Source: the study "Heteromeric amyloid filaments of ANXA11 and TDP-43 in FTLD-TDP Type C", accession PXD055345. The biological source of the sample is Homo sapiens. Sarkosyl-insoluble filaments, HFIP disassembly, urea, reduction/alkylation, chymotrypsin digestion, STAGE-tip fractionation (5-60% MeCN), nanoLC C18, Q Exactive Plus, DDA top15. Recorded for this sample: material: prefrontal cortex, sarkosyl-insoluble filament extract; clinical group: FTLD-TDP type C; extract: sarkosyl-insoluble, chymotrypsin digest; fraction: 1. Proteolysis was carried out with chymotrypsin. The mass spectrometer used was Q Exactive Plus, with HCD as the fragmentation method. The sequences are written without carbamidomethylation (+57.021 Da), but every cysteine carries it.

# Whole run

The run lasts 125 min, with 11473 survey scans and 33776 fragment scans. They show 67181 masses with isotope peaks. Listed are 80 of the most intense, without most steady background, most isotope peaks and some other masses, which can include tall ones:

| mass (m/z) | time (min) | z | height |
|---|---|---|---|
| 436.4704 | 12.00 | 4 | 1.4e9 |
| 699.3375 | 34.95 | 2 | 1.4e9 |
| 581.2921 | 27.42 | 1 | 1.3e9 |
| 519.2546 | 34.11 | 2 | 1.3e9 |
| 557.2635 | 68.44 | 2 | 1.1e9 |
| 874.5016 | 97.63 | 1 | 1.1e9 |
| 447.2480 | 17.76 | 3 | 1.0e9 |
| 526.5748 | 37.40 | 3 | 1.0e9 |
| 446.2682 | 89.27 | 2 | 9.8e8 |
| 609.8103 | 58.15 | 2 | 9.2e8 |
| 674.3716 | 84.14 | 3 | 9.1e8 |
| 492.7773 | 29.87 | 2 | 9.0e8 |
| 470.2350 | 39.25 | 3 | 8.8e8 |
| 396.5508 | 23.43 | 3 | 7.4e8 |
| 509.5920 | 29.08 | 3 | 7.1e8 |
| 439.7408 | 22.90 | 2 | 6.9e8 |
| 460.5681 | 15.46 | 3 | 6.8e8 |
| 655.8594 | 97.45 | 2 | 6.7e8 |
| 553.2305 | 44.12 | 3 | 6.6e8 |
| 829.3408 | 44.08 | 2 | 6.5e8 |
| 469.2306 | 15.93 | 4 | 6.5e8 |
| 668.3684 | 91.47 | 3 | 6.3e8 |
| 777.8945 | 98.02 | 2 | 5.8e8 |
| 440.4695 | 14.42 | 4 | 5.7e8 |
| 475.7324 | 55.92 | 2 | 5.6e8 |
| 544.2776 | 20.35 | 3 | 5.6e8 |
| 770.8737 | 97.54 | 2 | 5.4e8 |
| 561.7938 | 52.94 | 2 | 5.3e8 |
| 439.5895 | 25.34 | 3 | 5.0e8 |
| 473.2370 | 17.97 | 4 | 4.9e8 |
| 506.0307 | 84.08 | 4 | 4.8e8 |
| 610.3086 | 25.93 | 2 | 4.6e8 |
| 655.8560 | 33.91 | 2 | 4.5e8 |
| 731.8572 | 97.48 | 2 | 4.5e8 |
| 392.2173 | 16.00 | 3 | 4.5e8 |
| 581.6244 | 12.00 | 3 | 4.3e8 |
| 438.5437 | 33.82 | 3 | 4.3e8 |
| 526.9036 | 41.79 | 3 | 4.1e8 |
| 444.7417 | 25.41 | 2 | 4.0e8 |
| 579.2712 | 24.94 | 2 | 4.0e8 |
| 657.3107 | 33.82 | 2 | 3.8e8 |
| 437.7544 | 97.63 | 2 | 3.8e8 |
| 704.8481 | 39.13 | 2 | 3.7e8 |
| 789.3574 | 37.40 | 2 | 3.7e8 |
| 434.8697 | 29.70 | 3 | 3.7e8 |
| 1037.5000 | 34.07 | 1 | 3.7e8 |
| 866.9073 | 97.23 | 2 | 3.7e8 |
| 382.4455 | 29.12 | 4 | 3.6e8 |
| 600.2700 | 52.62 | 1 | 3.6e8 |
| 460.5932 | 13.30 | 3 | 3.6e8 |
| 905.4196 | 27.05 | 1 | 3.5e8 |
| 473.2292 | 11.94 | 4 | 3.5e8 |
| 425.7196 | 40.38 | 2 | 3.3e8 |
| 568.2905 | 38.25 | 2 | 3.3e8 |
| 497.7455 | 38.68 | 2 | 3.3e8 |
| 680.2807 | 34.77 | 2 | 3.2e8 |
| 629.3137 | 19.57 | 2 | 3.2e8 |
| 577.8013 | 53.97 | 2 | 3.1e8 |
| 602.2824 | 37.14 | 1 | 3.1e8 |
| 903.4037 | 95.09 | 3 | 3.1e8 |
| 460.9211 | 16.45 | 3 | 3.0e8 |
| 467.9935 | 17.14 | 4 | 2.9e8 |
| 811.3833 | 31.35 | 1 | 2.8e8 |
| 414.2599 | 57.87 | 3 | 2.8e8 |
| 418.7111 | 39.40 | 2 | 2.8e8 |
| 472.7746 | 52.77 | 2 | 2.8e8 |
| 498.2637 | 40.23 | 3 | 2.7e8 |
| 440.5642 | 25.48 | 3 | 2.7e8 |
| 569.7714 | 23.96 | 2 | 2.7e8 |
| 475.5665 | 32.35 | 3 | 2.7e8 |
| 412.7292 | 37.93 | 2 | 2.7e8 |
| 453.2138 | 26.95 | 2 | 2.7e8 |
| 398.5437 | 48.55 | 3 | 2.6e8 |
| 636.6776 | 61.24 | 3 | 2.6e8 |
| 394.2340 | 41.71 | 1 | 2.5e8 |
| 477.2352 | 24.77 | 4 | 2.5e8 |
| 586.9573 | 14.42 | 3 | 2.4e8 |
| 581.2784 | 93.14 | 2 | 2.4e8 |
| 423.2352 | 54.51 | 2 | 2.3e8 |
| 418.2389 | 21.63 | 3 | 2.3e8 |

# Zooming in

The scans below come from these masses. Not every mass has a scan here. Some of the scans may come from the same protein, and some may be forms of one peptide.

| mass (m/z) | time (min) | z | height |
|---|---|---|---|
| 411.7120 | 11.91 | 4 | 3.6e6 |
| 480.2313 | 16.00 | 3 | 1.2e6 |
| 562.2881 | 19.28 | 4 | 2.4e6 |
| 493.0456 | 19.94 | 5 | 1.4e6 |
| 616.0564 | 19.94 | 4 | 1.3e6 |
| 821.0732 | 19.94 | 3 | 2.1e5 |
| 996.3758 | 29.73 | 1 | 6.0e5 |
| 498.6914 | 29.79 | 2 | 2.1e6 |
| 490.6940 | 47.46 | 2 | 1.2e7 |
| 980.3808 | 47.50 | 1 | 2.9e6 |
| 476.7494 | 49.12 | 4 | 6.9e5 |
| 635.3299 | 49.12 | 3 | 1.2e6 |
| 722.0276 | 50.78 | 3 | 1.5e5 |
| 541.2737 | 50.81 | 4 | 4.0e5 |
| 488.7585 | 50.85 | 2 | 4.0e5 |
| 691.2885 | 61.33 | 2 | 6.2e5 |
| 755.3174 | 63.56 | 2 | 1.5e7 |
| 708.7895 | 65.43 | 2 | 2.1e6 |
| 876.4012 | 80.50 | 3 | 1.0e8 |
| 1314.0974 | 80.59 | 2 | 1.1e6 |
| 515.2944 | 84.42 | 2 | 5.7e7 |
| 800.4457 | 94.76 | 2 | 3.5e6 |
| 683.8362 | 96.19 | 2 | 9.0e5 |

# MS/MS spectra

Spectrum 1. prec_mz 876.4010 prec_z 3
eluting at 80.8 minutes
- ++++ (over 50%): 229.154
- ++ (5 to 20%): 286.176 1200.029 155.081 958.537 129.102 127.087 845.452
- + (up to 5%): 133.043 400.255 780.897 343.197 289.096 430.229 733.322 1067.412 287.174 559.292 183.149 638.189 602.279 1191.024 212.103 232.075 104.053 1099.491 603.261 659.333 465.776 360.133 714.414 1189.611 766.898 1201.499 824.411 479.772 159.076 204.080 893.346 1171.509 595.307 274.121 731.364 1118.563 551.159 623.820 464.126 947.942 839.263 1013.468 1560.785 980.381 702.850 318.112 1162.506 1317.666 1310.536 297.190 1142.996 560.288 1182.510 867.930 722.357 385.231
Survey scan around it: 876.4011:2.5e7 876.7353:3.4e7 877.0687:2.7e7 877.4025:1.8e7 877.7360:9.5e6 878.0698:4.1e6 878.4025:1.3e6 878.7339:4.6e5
Best hit: GTKIKDAMICAGASGVSSCMGDSGGPL
Estimated confidence: 99%
Could also be: none
Identified fragments:
229.154  y2
286.176  y3
343.197  y4
430.229  y5
602.279  y7
733.322  y8
893.346  y9
980.381  y10
1067.412  y11
1310.536  y14
159.076  b2
287.174  b3
400.255  b4
714.414  b7
845.452  b8
958.537  b9
479.772  b9 2+
1118.563  b10
1189.611  b11
595.307  b11 2+
623.820  b12 2+
1317.666  b13
659.333  b13 2+
702.850  b14 2+
731.364  b15 2+
1560.785  b16
780.897  b16 2+
824.411  b17 2+
867.930  b18 2+
947.942  b19 2+
1013.468  b20 2+
1099.491  b22 2+
1142.996  b23 2+
1171.509  b24 2+
1200.029  b25 2+
722.357  b15-H2O 2+
1162.506  b24-H2O 2+
1191.024  b25-H2O 2+
127.087  GP-CO internal
155.081  GP internal
204.080  CA-CO internal
212.103  GGP internal
232.075  CA internal
274.121  IC internal
289.096  CAG internal
318.112  DAM internal
360.133  CAGA internal
464.126  CMGD internal
104.053  imm. M
133.043  imm. C(cam)

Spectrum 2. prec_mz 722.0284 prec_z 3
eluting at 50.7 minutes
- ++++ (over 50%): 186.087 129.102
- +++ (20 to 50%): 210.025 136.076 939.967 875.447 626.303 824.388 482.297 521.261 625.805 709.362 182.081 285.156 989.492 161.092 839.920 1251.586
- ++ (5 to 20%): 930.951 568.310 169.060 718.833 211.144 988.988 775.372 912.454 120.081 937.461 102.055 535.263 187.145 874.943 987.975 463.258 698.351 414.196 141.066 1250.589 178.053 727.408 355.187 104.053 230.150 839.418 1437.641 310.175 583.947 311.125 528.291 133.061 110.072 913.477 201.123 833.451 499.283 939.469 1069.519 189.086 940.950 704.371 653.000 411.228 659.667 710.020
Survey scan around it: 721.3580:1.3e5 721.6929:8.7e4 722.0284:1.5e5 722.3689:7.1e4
Best hit: ANVEAKLGEPSEIDQRDKY via the M+2 peak
Estimated confidence: 99%
Could also be: none
Identified fragments:
182.081  y1
310.175  y2
709.362  y5
355.187  y5 2+
824.388  y6
937.461  y7
1250.589  y10
625.805  y10 2+
718.833  y12 2+
775.372  y13 2+
839.418  y14 2+
874.943  y15 2+
939.469  y16 2+
988.988  y17 2+
659.667  y17 3+
186.087  b2
285.156  b3
414.196  b4
930.951  y16-NH3 2+
169.060  b2-NH3
528.291  QRDK internal
102.055  imm. E
136.076  imm. Y
626.303  y10 2+ M+1
839.920  y14 2+ M+1
875.447  y15 2+ M+1
939.967  y16 2+ M+1
989.492  y17 2+ M+1
1251.586  y10 M+1

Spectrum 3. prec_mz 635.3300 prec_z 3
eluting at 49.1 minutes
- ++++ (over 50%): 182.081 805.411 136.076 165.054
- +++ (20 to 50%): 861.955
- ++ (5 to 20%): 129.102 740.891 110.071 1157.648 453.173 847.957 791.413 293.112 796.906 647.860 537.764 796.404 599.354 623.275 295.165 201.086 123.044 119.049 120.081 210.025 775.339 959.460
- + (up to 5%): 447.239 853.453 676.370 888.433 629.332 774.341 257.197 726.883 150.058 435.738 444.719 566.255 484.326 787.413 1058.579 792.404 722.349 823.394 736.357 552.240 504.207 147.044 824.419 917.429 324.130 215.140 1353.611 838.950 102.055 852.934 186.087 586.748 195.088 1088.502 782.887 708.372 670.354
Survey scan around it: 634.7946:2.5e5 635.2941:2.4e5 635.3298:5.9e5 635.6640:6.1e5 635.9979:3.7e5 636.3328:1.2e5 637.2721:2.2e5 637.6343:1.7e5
Best hit: KKNLDSTTVAVHGEEIY
Estimated confidence: 99%
Could also be: none
Identified fragments:
182.081  y1
295.165  y2
917.429  y8
888.433  y16 2+
257.197  b2
129.102  b2 2+
484.326  b4
599.354  b5
1058.579  b10
1157.648  b11
647.860  b12 2+
676.370  b13 2+
740.891  b14 2+
805.411  b15 2+
861.955  b16 2+
435.738  b8-H2O 2+
796.404  b15-H2O 2+
796.906  b15-NH3 2+
629.332  p-H2O 3+
195.088  HG internal
324.130  HGE internal
453.173  HGEE internal
102.055  imm. E
110.071  imm. H
136.076  imm. Y

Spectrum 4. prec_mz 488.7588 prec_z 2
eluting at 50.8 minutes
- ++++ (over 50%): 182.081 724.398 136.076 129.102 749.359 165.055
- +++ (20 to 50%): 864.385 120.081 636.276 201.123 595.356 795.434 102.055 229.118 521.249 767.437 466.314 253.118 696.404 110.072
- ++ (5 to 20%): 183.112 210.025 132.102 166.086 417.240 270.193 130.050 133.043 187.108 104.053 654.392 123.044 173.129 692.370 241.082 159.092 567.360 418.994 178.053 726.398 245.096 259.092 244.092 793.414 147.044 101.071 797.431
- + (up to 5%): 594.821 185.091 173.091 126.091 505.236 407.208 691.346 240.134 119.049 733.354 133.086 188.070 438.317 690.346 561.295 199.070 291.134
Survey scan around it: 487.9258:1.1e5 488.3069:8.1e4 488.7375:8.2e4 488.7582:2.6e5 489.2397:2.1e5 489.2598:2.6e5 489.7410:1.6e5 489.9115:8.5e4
Best hit: RLPVEEAY
Estimated confidence: 99%
Could also be: none
Identified fragments:
182.081  y1
253.118  y2
270.193  b2
466.314  b4
595.356  b5
724.398  b6
795.434  b7
438.317  a4
567.360  a5
696.404  a6
767.437  a7
102.055  imm. E
136.076  imm. Y

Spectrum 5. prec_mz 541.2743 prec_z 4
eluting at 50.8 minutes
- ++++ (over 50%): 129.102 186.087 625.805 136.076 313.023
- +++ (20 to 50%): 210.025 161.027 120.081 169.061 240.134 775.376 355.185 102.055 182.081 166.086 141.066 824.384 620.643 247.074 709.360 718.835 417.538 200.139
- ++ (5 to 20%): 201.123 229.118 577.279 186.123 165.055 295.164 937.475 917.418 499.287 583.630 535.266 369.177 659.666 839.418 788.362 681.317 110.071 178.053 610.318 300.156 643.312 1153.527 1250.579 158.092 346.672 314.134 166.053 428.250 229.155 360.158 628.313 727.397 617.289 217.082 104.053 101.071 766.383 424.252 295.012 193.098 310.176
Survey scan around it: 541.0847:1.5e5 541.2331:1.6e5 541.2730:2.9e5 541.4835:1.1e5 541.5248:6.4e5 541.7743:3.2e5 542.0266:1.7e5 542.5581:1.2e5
Best hit: ANVEAKLGEPSEIDQRDKY
Estimated confidence: 99%
Could also be: none
Identified fragments:
182.081  y1
310.176  y2
709.360  y5
355.185  y5 2+
824.384  y6
937.475  y7
577.279  y9 2+
625.805  y10 2+
417.538  y10 3+
718.835  y12 2+
775.376  y13 2+
839.418  y14 2+
583.630  y15 3+
659.666  y17 3+
186.087  b2
346.672  y5-NH3 2+
617.289  y10-NH3 2+
681.317  y11-H2O 2+
169.061  b2-NH3
158.092  a2
200.139  AK internal
201.123  VE-CO internal
217.082  SE internal
229.118  VE internal
300.156  VEA internal
314.134  EPS internal
428.250  VEAK internal
101.071  imm. Q
102.055  imm. E
136.076  imm. Y

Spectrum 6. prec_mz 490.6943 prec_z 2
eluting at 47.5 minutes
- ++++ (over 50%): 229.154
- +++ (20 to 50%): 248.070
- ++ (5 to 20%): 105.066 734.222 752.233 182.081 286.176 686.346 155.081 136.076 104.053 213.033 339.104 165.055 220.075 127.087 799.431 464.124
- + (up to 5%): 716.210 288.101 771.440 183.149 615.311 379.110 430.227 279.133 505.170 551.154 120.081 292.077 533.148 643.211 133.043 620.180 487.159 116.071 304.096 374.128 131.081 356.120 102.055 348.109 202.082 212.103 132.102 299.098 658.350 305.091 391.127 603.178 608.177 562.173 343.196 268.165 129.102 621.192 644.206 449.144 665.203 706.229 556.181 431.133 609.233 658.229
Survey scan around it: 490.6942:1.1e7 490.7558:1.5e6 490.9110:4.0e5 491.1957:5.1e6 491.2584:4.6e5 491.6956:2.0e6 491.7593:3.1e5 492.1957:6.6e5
Against scan 1, this peptide measures about 1646.81 Da lighter. Recurring here: that scan's y2, y3, y4 and y5.
Best hit: SCMGDSGGPL
Estimated confidence: 99%
Could also be: none
Identified fragments:
132.102  y1
229.154  y2
286.176  y3
343.196  y4
430.227  y5
248.070  b2
379.110  b3
551.154  b5
752.233  b8
268.165  y3-H2O
533.148  b5-H2O
620.180  b6-H2O
734.222  b8-H2O
220.075  a2
127.087  GP-CO internal
155.081  GP internal
202.082  SGG internal
212.103  GGP internal
292.077  CM internal
304.096  MGD internal
391.127  MGDS internal
464.124  CMGD internal
104.053  imm. M
133.043  imm. C(cam)

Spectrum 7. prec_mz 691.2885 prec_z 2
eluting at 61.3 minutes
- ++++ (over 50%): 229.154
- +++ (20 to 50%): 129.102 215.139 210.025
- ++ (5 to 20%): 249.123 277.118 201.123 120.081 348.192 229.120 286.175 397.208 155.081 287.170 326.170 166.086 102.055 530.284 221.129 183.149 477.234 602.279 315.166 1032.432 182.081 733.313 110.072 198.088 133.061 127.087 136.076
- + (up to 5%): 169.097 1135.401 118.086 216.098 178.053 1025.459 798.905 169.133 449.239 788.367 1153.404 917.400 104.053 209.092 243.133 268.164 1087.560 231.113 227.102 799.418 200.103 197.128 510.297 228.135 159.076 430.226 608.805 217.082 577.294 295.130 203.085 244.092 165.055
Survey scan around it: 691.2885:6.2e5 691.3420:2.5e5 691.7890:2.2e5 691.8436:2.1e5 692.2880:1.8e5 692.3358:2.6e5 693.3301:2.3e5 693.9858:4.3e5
Compared with scan 6, the neutral mass is about 401.19 Da heavier. Recurring here: scan 6's y2, y3 and y5. Moved by the same mass: that scan's b8 to 1153.404 (b13 here).
Best hit: ASGVSSCMGDSGGPL
Estimated confidence: 99%
Could also be: none
Identified fragments:
229.154  y2
286.175  y3
430.226  y5
602.279  y7
733.313  y8
159.076  b2
216.098  b3
315.166  b4
1153.404  b13
268.164  y3-H2O
198.088  b3-H2O
1135.401  b13-H2O
287.170  a4
104.053  imm. M

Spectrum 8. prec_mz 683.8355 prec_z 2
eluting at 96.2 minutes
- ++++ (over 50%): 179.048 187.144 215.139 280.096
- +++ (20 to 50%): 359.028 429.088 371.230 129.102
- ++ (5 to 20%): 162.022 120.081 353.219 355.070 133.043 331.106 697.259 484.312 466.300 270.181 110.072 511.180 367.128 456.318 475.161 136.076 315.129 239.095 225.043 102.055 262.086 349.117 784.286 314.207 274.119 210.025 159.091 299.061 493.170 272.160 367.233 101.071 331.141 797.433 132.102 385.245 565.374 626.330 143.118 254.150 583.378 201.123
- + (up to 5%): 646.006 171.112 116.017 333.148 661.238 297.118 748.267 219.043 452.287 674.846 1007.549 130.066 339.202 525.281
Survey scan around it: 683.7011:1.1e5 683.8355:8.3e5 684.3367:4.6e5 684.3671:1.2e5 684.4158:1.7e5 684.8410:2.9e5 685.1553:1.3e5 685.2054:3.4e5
Best hit: TLVGIVSWGSSTC
Estimated confidence: 99%
Could also be: none
Identified fragments:
179.048  y1
280.096  y2
367.128  y3
511.180  y5
697.259  y6
784.286  y7
215.139  b2
314.207  b3
371.230  b4
484.312  b5
583.378  b6
262.086  y2-H2O
349.117  y3-H2O
493.170  y5-H2O
353.219  b4-H2O
466.300  b5-H2O
565.374  b6-H2O
187.144  a2
456.318  a5
143.118  GI-CO internal
171.112  GI internal
270.181  LVG internal
274.119  SW internal
331.141  SWG internal
133.043  imm. C(cam)
159.091  imm. W

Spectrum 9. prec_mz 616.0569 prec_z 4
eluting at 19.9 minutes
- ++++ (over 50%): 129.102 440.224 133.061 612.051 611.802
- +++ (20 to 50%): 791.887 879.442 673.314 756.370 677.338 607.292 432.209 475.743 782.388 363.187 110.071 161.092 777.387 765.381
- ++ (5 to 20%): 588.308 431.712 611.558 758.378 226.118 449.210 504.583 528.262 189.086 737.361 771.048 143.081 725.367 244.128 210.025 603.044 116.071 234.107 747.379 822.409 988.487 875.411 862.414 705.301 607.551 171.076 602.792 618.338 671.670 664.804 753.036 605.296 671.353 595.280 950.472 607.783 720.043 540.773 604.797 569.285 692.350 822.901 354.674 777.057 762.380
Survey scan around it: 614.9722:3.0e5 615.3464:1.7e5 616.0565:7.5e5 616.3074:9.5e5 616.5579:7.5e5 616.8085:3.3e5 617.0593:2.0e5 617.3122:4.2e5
Best hit: STDKGESLGIKHEEAPGHRPTTN
Estimated confidence: 99%
Could also be: none
Identified fragments:
133.061  y1
234.107  y2
588.308  y5
725.367  y6
363.187  y6 2+
782.388  y7
879.442  y8
440.224  y8 2+
950.472  y9
475.743  y9 2+
673.314  y12 2+
449.210  y12 3+
737.361  y13 2+
822.409  y15 2+
720.043  y20 3+
758.378  y21 3+
189.086  b2
432.209  b4
705.301  b7
875.411  b9
988.487  b10
756.370  b14 2+
504.583  b14 3+
791.887  b15 2+
528.262  b15 3+
677.338  b19 3+
777.057  b22 3+
354.674  y6-NH3 2+
862.414  y8-NH3
431.712  y8-NH3 2+
664.804  y12-NH3 2+
171.076  b2-H2O
161.092  a2
611.558  p-H2O 4+
611.802  p-NH3 4+
226.118  APG internal
244.128  DK internal
110.071  imm. H
612.051  p-NH3 4+ M+1
777.387  b22 3+ M+1

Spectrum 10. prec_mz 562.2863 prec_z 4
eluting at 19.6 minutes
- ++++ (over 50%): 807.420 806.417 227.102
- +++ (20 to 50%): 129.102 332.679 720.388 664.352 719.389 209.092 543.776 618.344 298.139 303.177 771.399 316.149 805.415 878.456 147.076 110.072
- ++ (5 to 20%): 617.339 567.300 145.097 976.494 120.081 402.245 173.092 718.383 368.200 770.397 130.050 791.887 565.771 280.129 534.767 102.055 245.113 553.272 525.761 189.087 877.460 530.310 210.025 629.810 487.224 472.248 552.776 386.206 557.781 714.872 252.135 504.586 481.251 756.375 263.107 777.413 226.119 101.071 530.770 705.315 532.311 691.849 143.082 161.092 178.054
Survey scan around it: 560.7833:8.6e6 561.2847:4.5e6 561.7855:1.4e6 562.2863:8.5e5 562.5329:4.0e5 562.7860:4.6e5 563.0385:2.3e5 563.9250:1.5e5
Compared with scan 9, the neutral mass is about 215.08 Da lighter. The peaks in common include scan 9's b2, b7, b14 2+, b14 3+ and b15 2+. Shifted by that mass, divided by the ion's charge: that scan's y7 to 567.300 (y5 here), y8 to 664.352 (y6 here), y8 2+ to 332.679 (y6 2+ here), y9 2+ to 368.200 (y7 2+ here), y12 2+ to 565.771 (y10 2+ here).
Best hit: STDKGESLGIKHEEAPGHRPT
Estimated confidence: 90%
Could also be: none
Identified fragments:
567.300  y5
664.352  y6
332.679  y6 2+
368.200  y7 2+
565.771  y10 2+
629.810  y11 2+
714.872  y13 2+
189.087  b2
705.315  b7
691.849  b13 2+
756.375  b14 2+
504.586  b14 3+
791.887  b15 2+
102.055  y1-H2O
806.417  y15-NH3 2+
161.092  a2
557.781  p-H2O 4+
226.119  APG internal
280.129  EAP-H2O internal
298.139  EAP internal
110.072  imm. H

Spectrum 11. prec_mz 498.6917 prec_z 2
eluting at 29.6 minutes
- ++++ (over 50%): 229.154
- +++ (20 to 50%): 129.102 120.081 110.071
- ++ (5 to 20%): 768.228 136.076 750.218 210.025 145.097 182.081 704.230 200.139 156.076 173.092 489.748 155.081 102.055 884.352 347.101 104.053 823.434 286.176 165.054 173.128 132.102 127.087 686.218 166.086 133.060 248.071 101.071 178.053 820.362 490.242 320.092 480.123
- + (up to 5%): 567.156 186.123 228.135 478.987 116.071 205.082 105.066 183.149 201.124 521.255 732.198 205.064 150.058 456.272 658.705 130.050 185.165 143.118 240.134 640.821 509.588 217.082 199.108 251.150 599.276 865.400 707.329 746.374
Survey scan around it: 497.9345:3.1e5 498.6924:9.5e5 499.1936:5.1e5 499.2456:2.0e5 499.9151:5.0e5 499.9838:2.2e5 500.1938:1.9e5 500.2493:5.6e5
Compared with scan 6, this peptide measures about 15.99 Da heavier. Recurring here: that scan's b2, y1, y2 and y3. Moved by the same mass: that scan's b5 to 567.156, b8 to 768.228.
Best hit: SCM[Oxidation]GDSGGPL
Estimated confidence: 99%
Could also be: none
Identified fragments:
132.102  y1
229.154  y2
286.176  y3
248.071  b2
567.156  b5
768.228  b8
704.230  b8-CH4SO
750.218  b8-H2O
320.092  M[Oxidation]GD internal
480.123  CM[Oxidation]GD internal
104.053  imm. M

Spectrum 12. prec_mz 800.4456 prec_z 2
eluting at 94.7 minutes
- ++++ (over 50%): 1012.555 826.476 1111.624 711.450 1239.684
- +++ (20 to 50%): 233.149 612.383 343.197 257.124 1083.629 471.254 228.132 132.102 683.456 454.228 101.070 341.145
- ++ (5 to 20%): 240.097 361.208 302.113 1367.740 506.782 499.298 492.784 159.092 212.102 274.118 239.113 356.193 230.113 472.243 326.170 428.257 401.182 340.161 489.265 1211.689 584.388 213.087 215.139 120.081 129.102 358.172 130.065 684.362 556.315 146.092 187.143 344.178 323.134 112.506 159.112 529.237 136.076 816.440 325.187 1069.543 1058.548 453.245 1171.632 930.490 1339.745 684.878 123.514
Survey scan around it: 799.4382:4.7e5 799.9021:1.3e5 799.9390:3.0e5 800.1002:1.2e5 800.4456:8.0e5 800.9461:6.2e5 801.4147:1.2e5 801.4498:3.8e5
Best hit: ARVTALVN[Deamidated]WVQQTL
Estimated confidence: 99%
Could also be: none
Identified fragments:
132.102  y1
233.149  y2
361.208  y3
489.265  y4
428.257  b4
499.298  b5
612.383  b6
711.450  b7
826.476  b8
1012.555  b9
506.782  b9 2+
1111.624  b10
556.315  b10 2+
1239.684  b11
1367.740  b12
215.139  y2-H2O
343.197  y3-H2O
344.178  y3-NH3
471.254  y4-H2O
472.243  y4-NH3
584.388  a6
683.456  a7
1083.629  a10
1211.689  a11
1339.745  a12
212.102  QT-H2O internal
228.132  VQ internal
230.113  QT internal
257.124  QQ internal
274.118  N[Deamidated]W-CO internal
302.113  N[Deamidated]W internal
340.161  QQT-H2O internal
356.193  VQQ internal
358.172  QQT internal
401.182  VN[Deamidated]W internal
529.237  N[Deamidated]WVQ internal
101.070  imm. Q
159.092  imm. W

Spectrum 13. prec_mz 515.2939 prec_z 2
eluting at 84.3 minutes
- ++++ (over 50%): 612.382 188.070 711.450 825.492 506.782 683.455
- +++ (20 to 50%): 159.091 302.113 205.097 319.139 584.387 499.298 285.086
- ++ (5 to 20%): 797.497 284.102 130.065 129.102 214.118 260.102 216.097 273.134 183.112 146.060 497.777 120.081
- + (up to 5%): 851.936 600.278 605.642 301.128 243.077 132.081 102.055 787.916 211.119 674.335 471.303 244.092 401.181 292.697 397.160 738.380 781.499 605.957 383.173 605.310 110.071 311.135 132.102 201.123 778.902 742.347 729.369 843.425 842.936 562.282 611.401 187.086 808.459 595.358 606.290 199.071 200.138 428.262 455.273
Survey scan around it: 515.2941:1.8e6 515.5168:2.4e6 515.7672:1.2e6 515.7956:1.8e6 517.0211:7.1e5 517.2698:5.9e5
Compared with scan 12, the neutral mass is about 570.30 Da lighter. Recurring here: scan 12's b4, b5, b6 and b7.
Best hit: ARVTALVNW
Estimated confidence: 99%
Could also be: none
Identified fragments:
205.097  y1
319.139  y2
428.262  b4
499.298  b5
612.382  b6
711.450  b7
825.492  b8
187.086  y1-H2O
301.128  y2-H2O
302.113  y2-NH3
401.181  y3-NH3
211.119  b2-NH3
595.358  b6-NH3
808.459  b8-NH3
471.303  a5
584.387  a6
683.455  a7
797.497  a8
506.782  p-NH3 2+
183.112  VT-H2O internal
201.123  VT internal
214.118  VN internal
159.091  imm. W

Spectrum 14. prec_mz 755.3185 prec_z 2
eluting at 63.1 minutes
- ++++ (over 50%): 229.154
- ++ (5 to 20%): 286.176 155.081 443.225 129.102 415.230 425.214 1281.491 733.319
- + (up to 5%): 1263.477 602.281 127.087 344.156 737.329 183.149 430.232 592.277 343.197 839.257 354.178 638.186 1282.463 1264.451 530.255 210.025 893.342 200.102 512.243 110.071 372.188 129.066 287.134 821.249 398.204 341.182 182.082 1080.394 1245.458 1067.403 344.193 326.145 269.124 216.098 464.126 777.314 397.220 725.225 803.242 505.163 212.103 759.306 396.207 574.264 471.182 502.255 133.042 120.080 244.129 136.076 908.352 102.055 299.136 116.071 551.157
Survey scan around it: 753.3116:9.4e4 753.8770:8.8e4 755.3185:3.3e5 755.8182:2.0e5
Against scan 7, this peptide measures about 128.06 Da heavier. Recurring here: scan 7's y2, y3, y5, y7 and y8. Shifted by that mass: scan 7's b2 to 287.134 (b4 here), b3 to 344.156 (b5 here), b4 to 443.225 (b6 here), b13 to 1281.491 (b15 here).
Best hit: AGASGVSSCMGDSGGPL
Estimated confidence: 99%
Could also be: none
Identified fragments:
229.154  y2
286.176  y3
343.197  y4
430.232  y5
602.281  y7
733.319  y8
893.342  y9
1067.403  y11
129.066  b2
200.102  b3
287.134  b4
344.156  b5
443.225  b6
530.255  b7
777.314  b9
908.352  b10
1080.394  b12
1281.491  b15
269.124  b4-H2O
326.145  b5-H2O
425.214  b6-H2O
512.243  b7-H2O
759.306  b9-H2O
1263.477  b15-H2O
415.230  a6
127.087  GP-CO internal
155.081  GP internal
212.103  GGP internal
216.098  GAS internal
244.129  SGV internal
299.136  SGGP internal
464.126  CMGD internal
133.042  imm. C(cam)

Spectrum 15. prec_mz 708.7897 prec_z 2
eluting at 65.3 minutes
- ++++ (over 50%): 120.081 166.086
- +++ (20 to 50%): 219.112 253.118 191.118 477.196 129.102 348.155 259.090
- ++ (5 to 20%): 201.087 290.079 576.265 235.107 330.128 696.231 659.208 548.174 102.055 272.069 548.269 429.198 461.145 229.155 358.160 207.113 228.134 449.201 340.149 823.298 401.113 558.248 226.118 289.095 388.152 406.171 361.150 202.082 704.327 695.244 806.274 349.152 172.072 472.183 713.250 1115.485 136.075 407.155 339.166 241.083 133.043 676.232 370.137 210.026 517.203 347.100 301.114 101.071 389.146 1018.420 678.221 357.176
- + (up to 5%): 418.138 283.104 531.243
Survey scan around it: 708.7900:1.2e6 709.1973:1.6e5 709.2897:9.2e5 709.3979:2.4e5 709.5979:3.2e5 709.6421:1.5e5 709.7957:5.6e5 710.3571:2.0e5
Best hit: FAEEVQCEGNSF
Estimated confidence: 99%
Could also be: none
Identified fragments:
166.086  y1
253.118  y2
713.250  y6
219.112  b2
348.155  b3
477.196  b4
576.265  b5
704.327  b6
235.107  y2-H2O
349.152  y3-H2O
406.171  y4-H2O
407.155  y4-NH3
695.244  y6-H2O
696.231  y6-NH3
823.298  y7-H2O
191.118  a2
449.201  a4
548.269  a5
172.072  GN internal
201.087  AE internal
202.082  NS internal
228.134  VQ internal
241.083  EE-H2O internal
259.090  EE internal
272.069  CE-H2O internal
283.104  EGN-H2O internal
289.095  QC internal
290.079  CE internal
301.114  EGN internal
330.128  AEE internal
339.166  EVQ-H2O internal
340.149  EEV-H2O internal
347.100  CEG internal
357.176  EVQ internal
358.160  EEV internal
418.138  QCE internal
429.198  AEEV internal
461.145  CEGN internal
517.203  EVQC internal
101.071  imm. Q
102.055  imm. E
120.081  imm. F
133.043  imm. C(cam)

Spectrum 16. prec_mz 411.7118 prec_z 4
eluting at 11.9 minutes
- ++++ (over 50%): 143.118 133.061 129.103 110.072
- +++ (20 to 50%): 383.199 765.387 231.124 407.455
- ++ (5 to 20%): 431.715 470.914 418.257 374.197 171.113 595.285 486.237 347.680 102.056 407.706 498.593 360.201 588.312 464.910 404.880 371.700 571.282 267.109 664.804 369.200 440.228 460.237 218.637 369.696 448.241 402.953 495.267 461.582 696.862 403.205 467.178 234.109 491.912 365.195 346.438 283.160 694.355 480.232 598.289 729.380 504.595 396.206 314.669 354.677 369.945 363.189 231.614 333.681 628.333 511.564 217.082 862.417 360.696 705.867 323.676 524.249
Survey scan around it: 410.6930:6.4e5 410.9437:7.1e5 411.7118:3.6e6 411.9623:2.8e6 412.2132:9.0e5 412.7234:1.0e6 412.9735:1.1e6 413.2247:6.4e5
Relative to scan 9, this peptide measures about 817.38 Da lighter. Recurring here: that scan's y1, y2, y5, y6 2+ and y8 2+. Moved by the same mass, divided by the ion's charge: scan 9's b10 to 171.113 (b2 here), b14 2+ to 347.680 (b6 2+ here), b15 2+ to 383.199 (b7 2+ here), b19 3+ to 404.880 (b11 3+ here), b22 3+ to 504.595 (b14 3+ here).
Best hit: GIKHEEAPGHRPTTN
Estimated confidence: 99%
Could also be: none
Identified fragments:
133.061  y1
234.109  y2
588.312  y5
363.189  y6 2+
440.228  y8 2+
491.912  y13 3+
171.113  b2
218.637  b4 2+
283.160  b5 2+
694.355  b6
347.680  b6 2+
765.387  b7
383.199  b7 2+
460.237  b9 2+
404.880  b11 3+
705.867  b13 2+
470.914  b13 3+
504.595  b14 3+
217.082  y2-NH3
571.282  y5-NH3
354.677  y6-NH3 2+
862.417  y8-NH3
431.715  y8-NH3 2+
664.804  y12-NH3 2+
418.257  b4-H2O
374.197  b7-H2O 2+
696.862  b13-H2O 2+
143.118  a2
407.455  p-NH3 4+
267.109  HE internal
448.241  PGHR internal
524.249  KHEE internal
102.056  imm. E
110.072  imm. H
407.706  p-NH3 4+ M+1

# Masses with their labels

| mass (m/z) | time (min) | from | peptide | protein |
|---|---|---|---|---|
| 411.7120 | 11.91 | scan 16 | GIKHEEAPGHRPTTN | CSRP1 |
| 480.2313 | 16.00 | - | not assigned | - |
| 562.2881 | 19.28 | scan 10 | STDKGESLGIKHEEAPGHRPT | CSRP1 |
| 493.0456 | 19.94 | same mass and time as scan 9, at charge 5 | STDKGESLGIKHEEAPGHRPTTN | CSRP1 |
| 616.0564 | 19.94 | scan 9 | STDKGESLGIKHEEAPGHRPTTN | CSRP1 |
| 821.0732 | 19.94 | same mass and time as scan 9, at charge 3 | STDKGESLGIKHEEAPGHRPTTN | CSRP1 |
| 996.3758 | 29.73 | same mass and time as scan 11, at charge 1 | SCM[Oxidation]GDSGGPL | Chymotrypsinogen A (P00766) of Bos taurus (or a close relative), a contaminant |
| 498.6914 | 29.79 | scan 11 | SCM[Oxidation]GDSGGPL | Chymotrypsinogen A (P00766) of Bos taurus (or a close relative), a contaminant |
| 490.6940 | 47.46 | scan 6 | SCMGDSGGPL | Chymotrypsinogen A (P00766) of Bos taurus (or a close relative), a contaminant |
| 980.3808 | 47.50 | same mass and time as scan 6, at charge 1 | SCMGDSGGPL | Chymotrypsinogen A (P00766) of Bos taurus (or a close relative), a contaminant |
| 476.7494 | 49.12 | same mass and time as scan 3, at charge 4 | KKNLDSTTVAVHGEEIY | CSRP1 |
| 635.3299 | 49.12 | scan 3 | KKNLDSTTVAVHGEEIY | CSRP1 |
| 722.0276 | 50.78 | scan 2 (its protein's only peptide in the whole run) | ANVEAKLGEPSEIDQRDKY via the M+2 peak | WASHC4 (rests on one peptide) |
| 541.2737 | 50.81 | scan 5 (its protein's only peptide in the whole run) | ANVEAKLGEPSEIDQRDKY | WASHC4 (rests on one peptide) |
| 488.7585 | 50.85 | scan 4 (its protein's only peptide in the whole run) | RLPVEEAY | DSP (rests on one peptide) |
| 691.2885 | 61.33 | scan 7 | ASGVSSCMGDSGGPL | Chymotrypsinogen A (P00766) of Bos taurus (or a close relative), a contaminant |
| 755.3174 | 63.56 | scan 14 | AGASGVSSCMGDSGGPL | Chymotrypsinogen A (P00766) of Bos taurus (or a close relative), a contaminant |
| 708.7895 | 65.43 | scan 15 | FAEEVQCEGNSF | CSRP1 |
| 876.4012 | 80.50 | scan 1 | GTKIKDAMICAGASGVSSCMGDSGGPL | Chymotrypsinogen A (P00766) of Bos taurus, a contaminant |
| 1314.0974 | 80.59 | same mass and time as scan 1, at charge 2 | GTKIKDAMICAGASGVSSCMGDSGGPL | Chymotrypsinogen A (P00766) of Bos taurus, a contaminant |
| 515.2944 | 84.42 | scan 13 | ARVTALVNW | Chymotrypsinogen A (P00766) of Bos taurus, a contaminant |
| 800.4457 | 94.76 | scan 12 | ARVTALVN[Deamidated]WVQQTL | Chymotrypsinogen A (P00766) of Bos taurus, a contaminant |
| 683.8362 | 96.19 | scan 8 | TLVGIVSWGSSTC | Chymotrypsinogen A (P00766) of Bos taurus, a contaminant |

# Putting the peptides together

- Scans 1, 6, 7, 8, 11, 12, 13 and 14: 7 peptides of Chymotrypsinogen A (P00766, Bos taurus), a common contaminant. These scans cover residues 173-199, 208-220 and 229-242 of its 245 residues. 3 of the peptides could also come from a close relative.
- Scans 3, 9, 10, 15 and 16: 5 peptides of Cysteine and glycine-rich protein 1 (CSRP1, P21291). These scans cover residues 19-30, 41-57 and 81-103 of its 193 residues.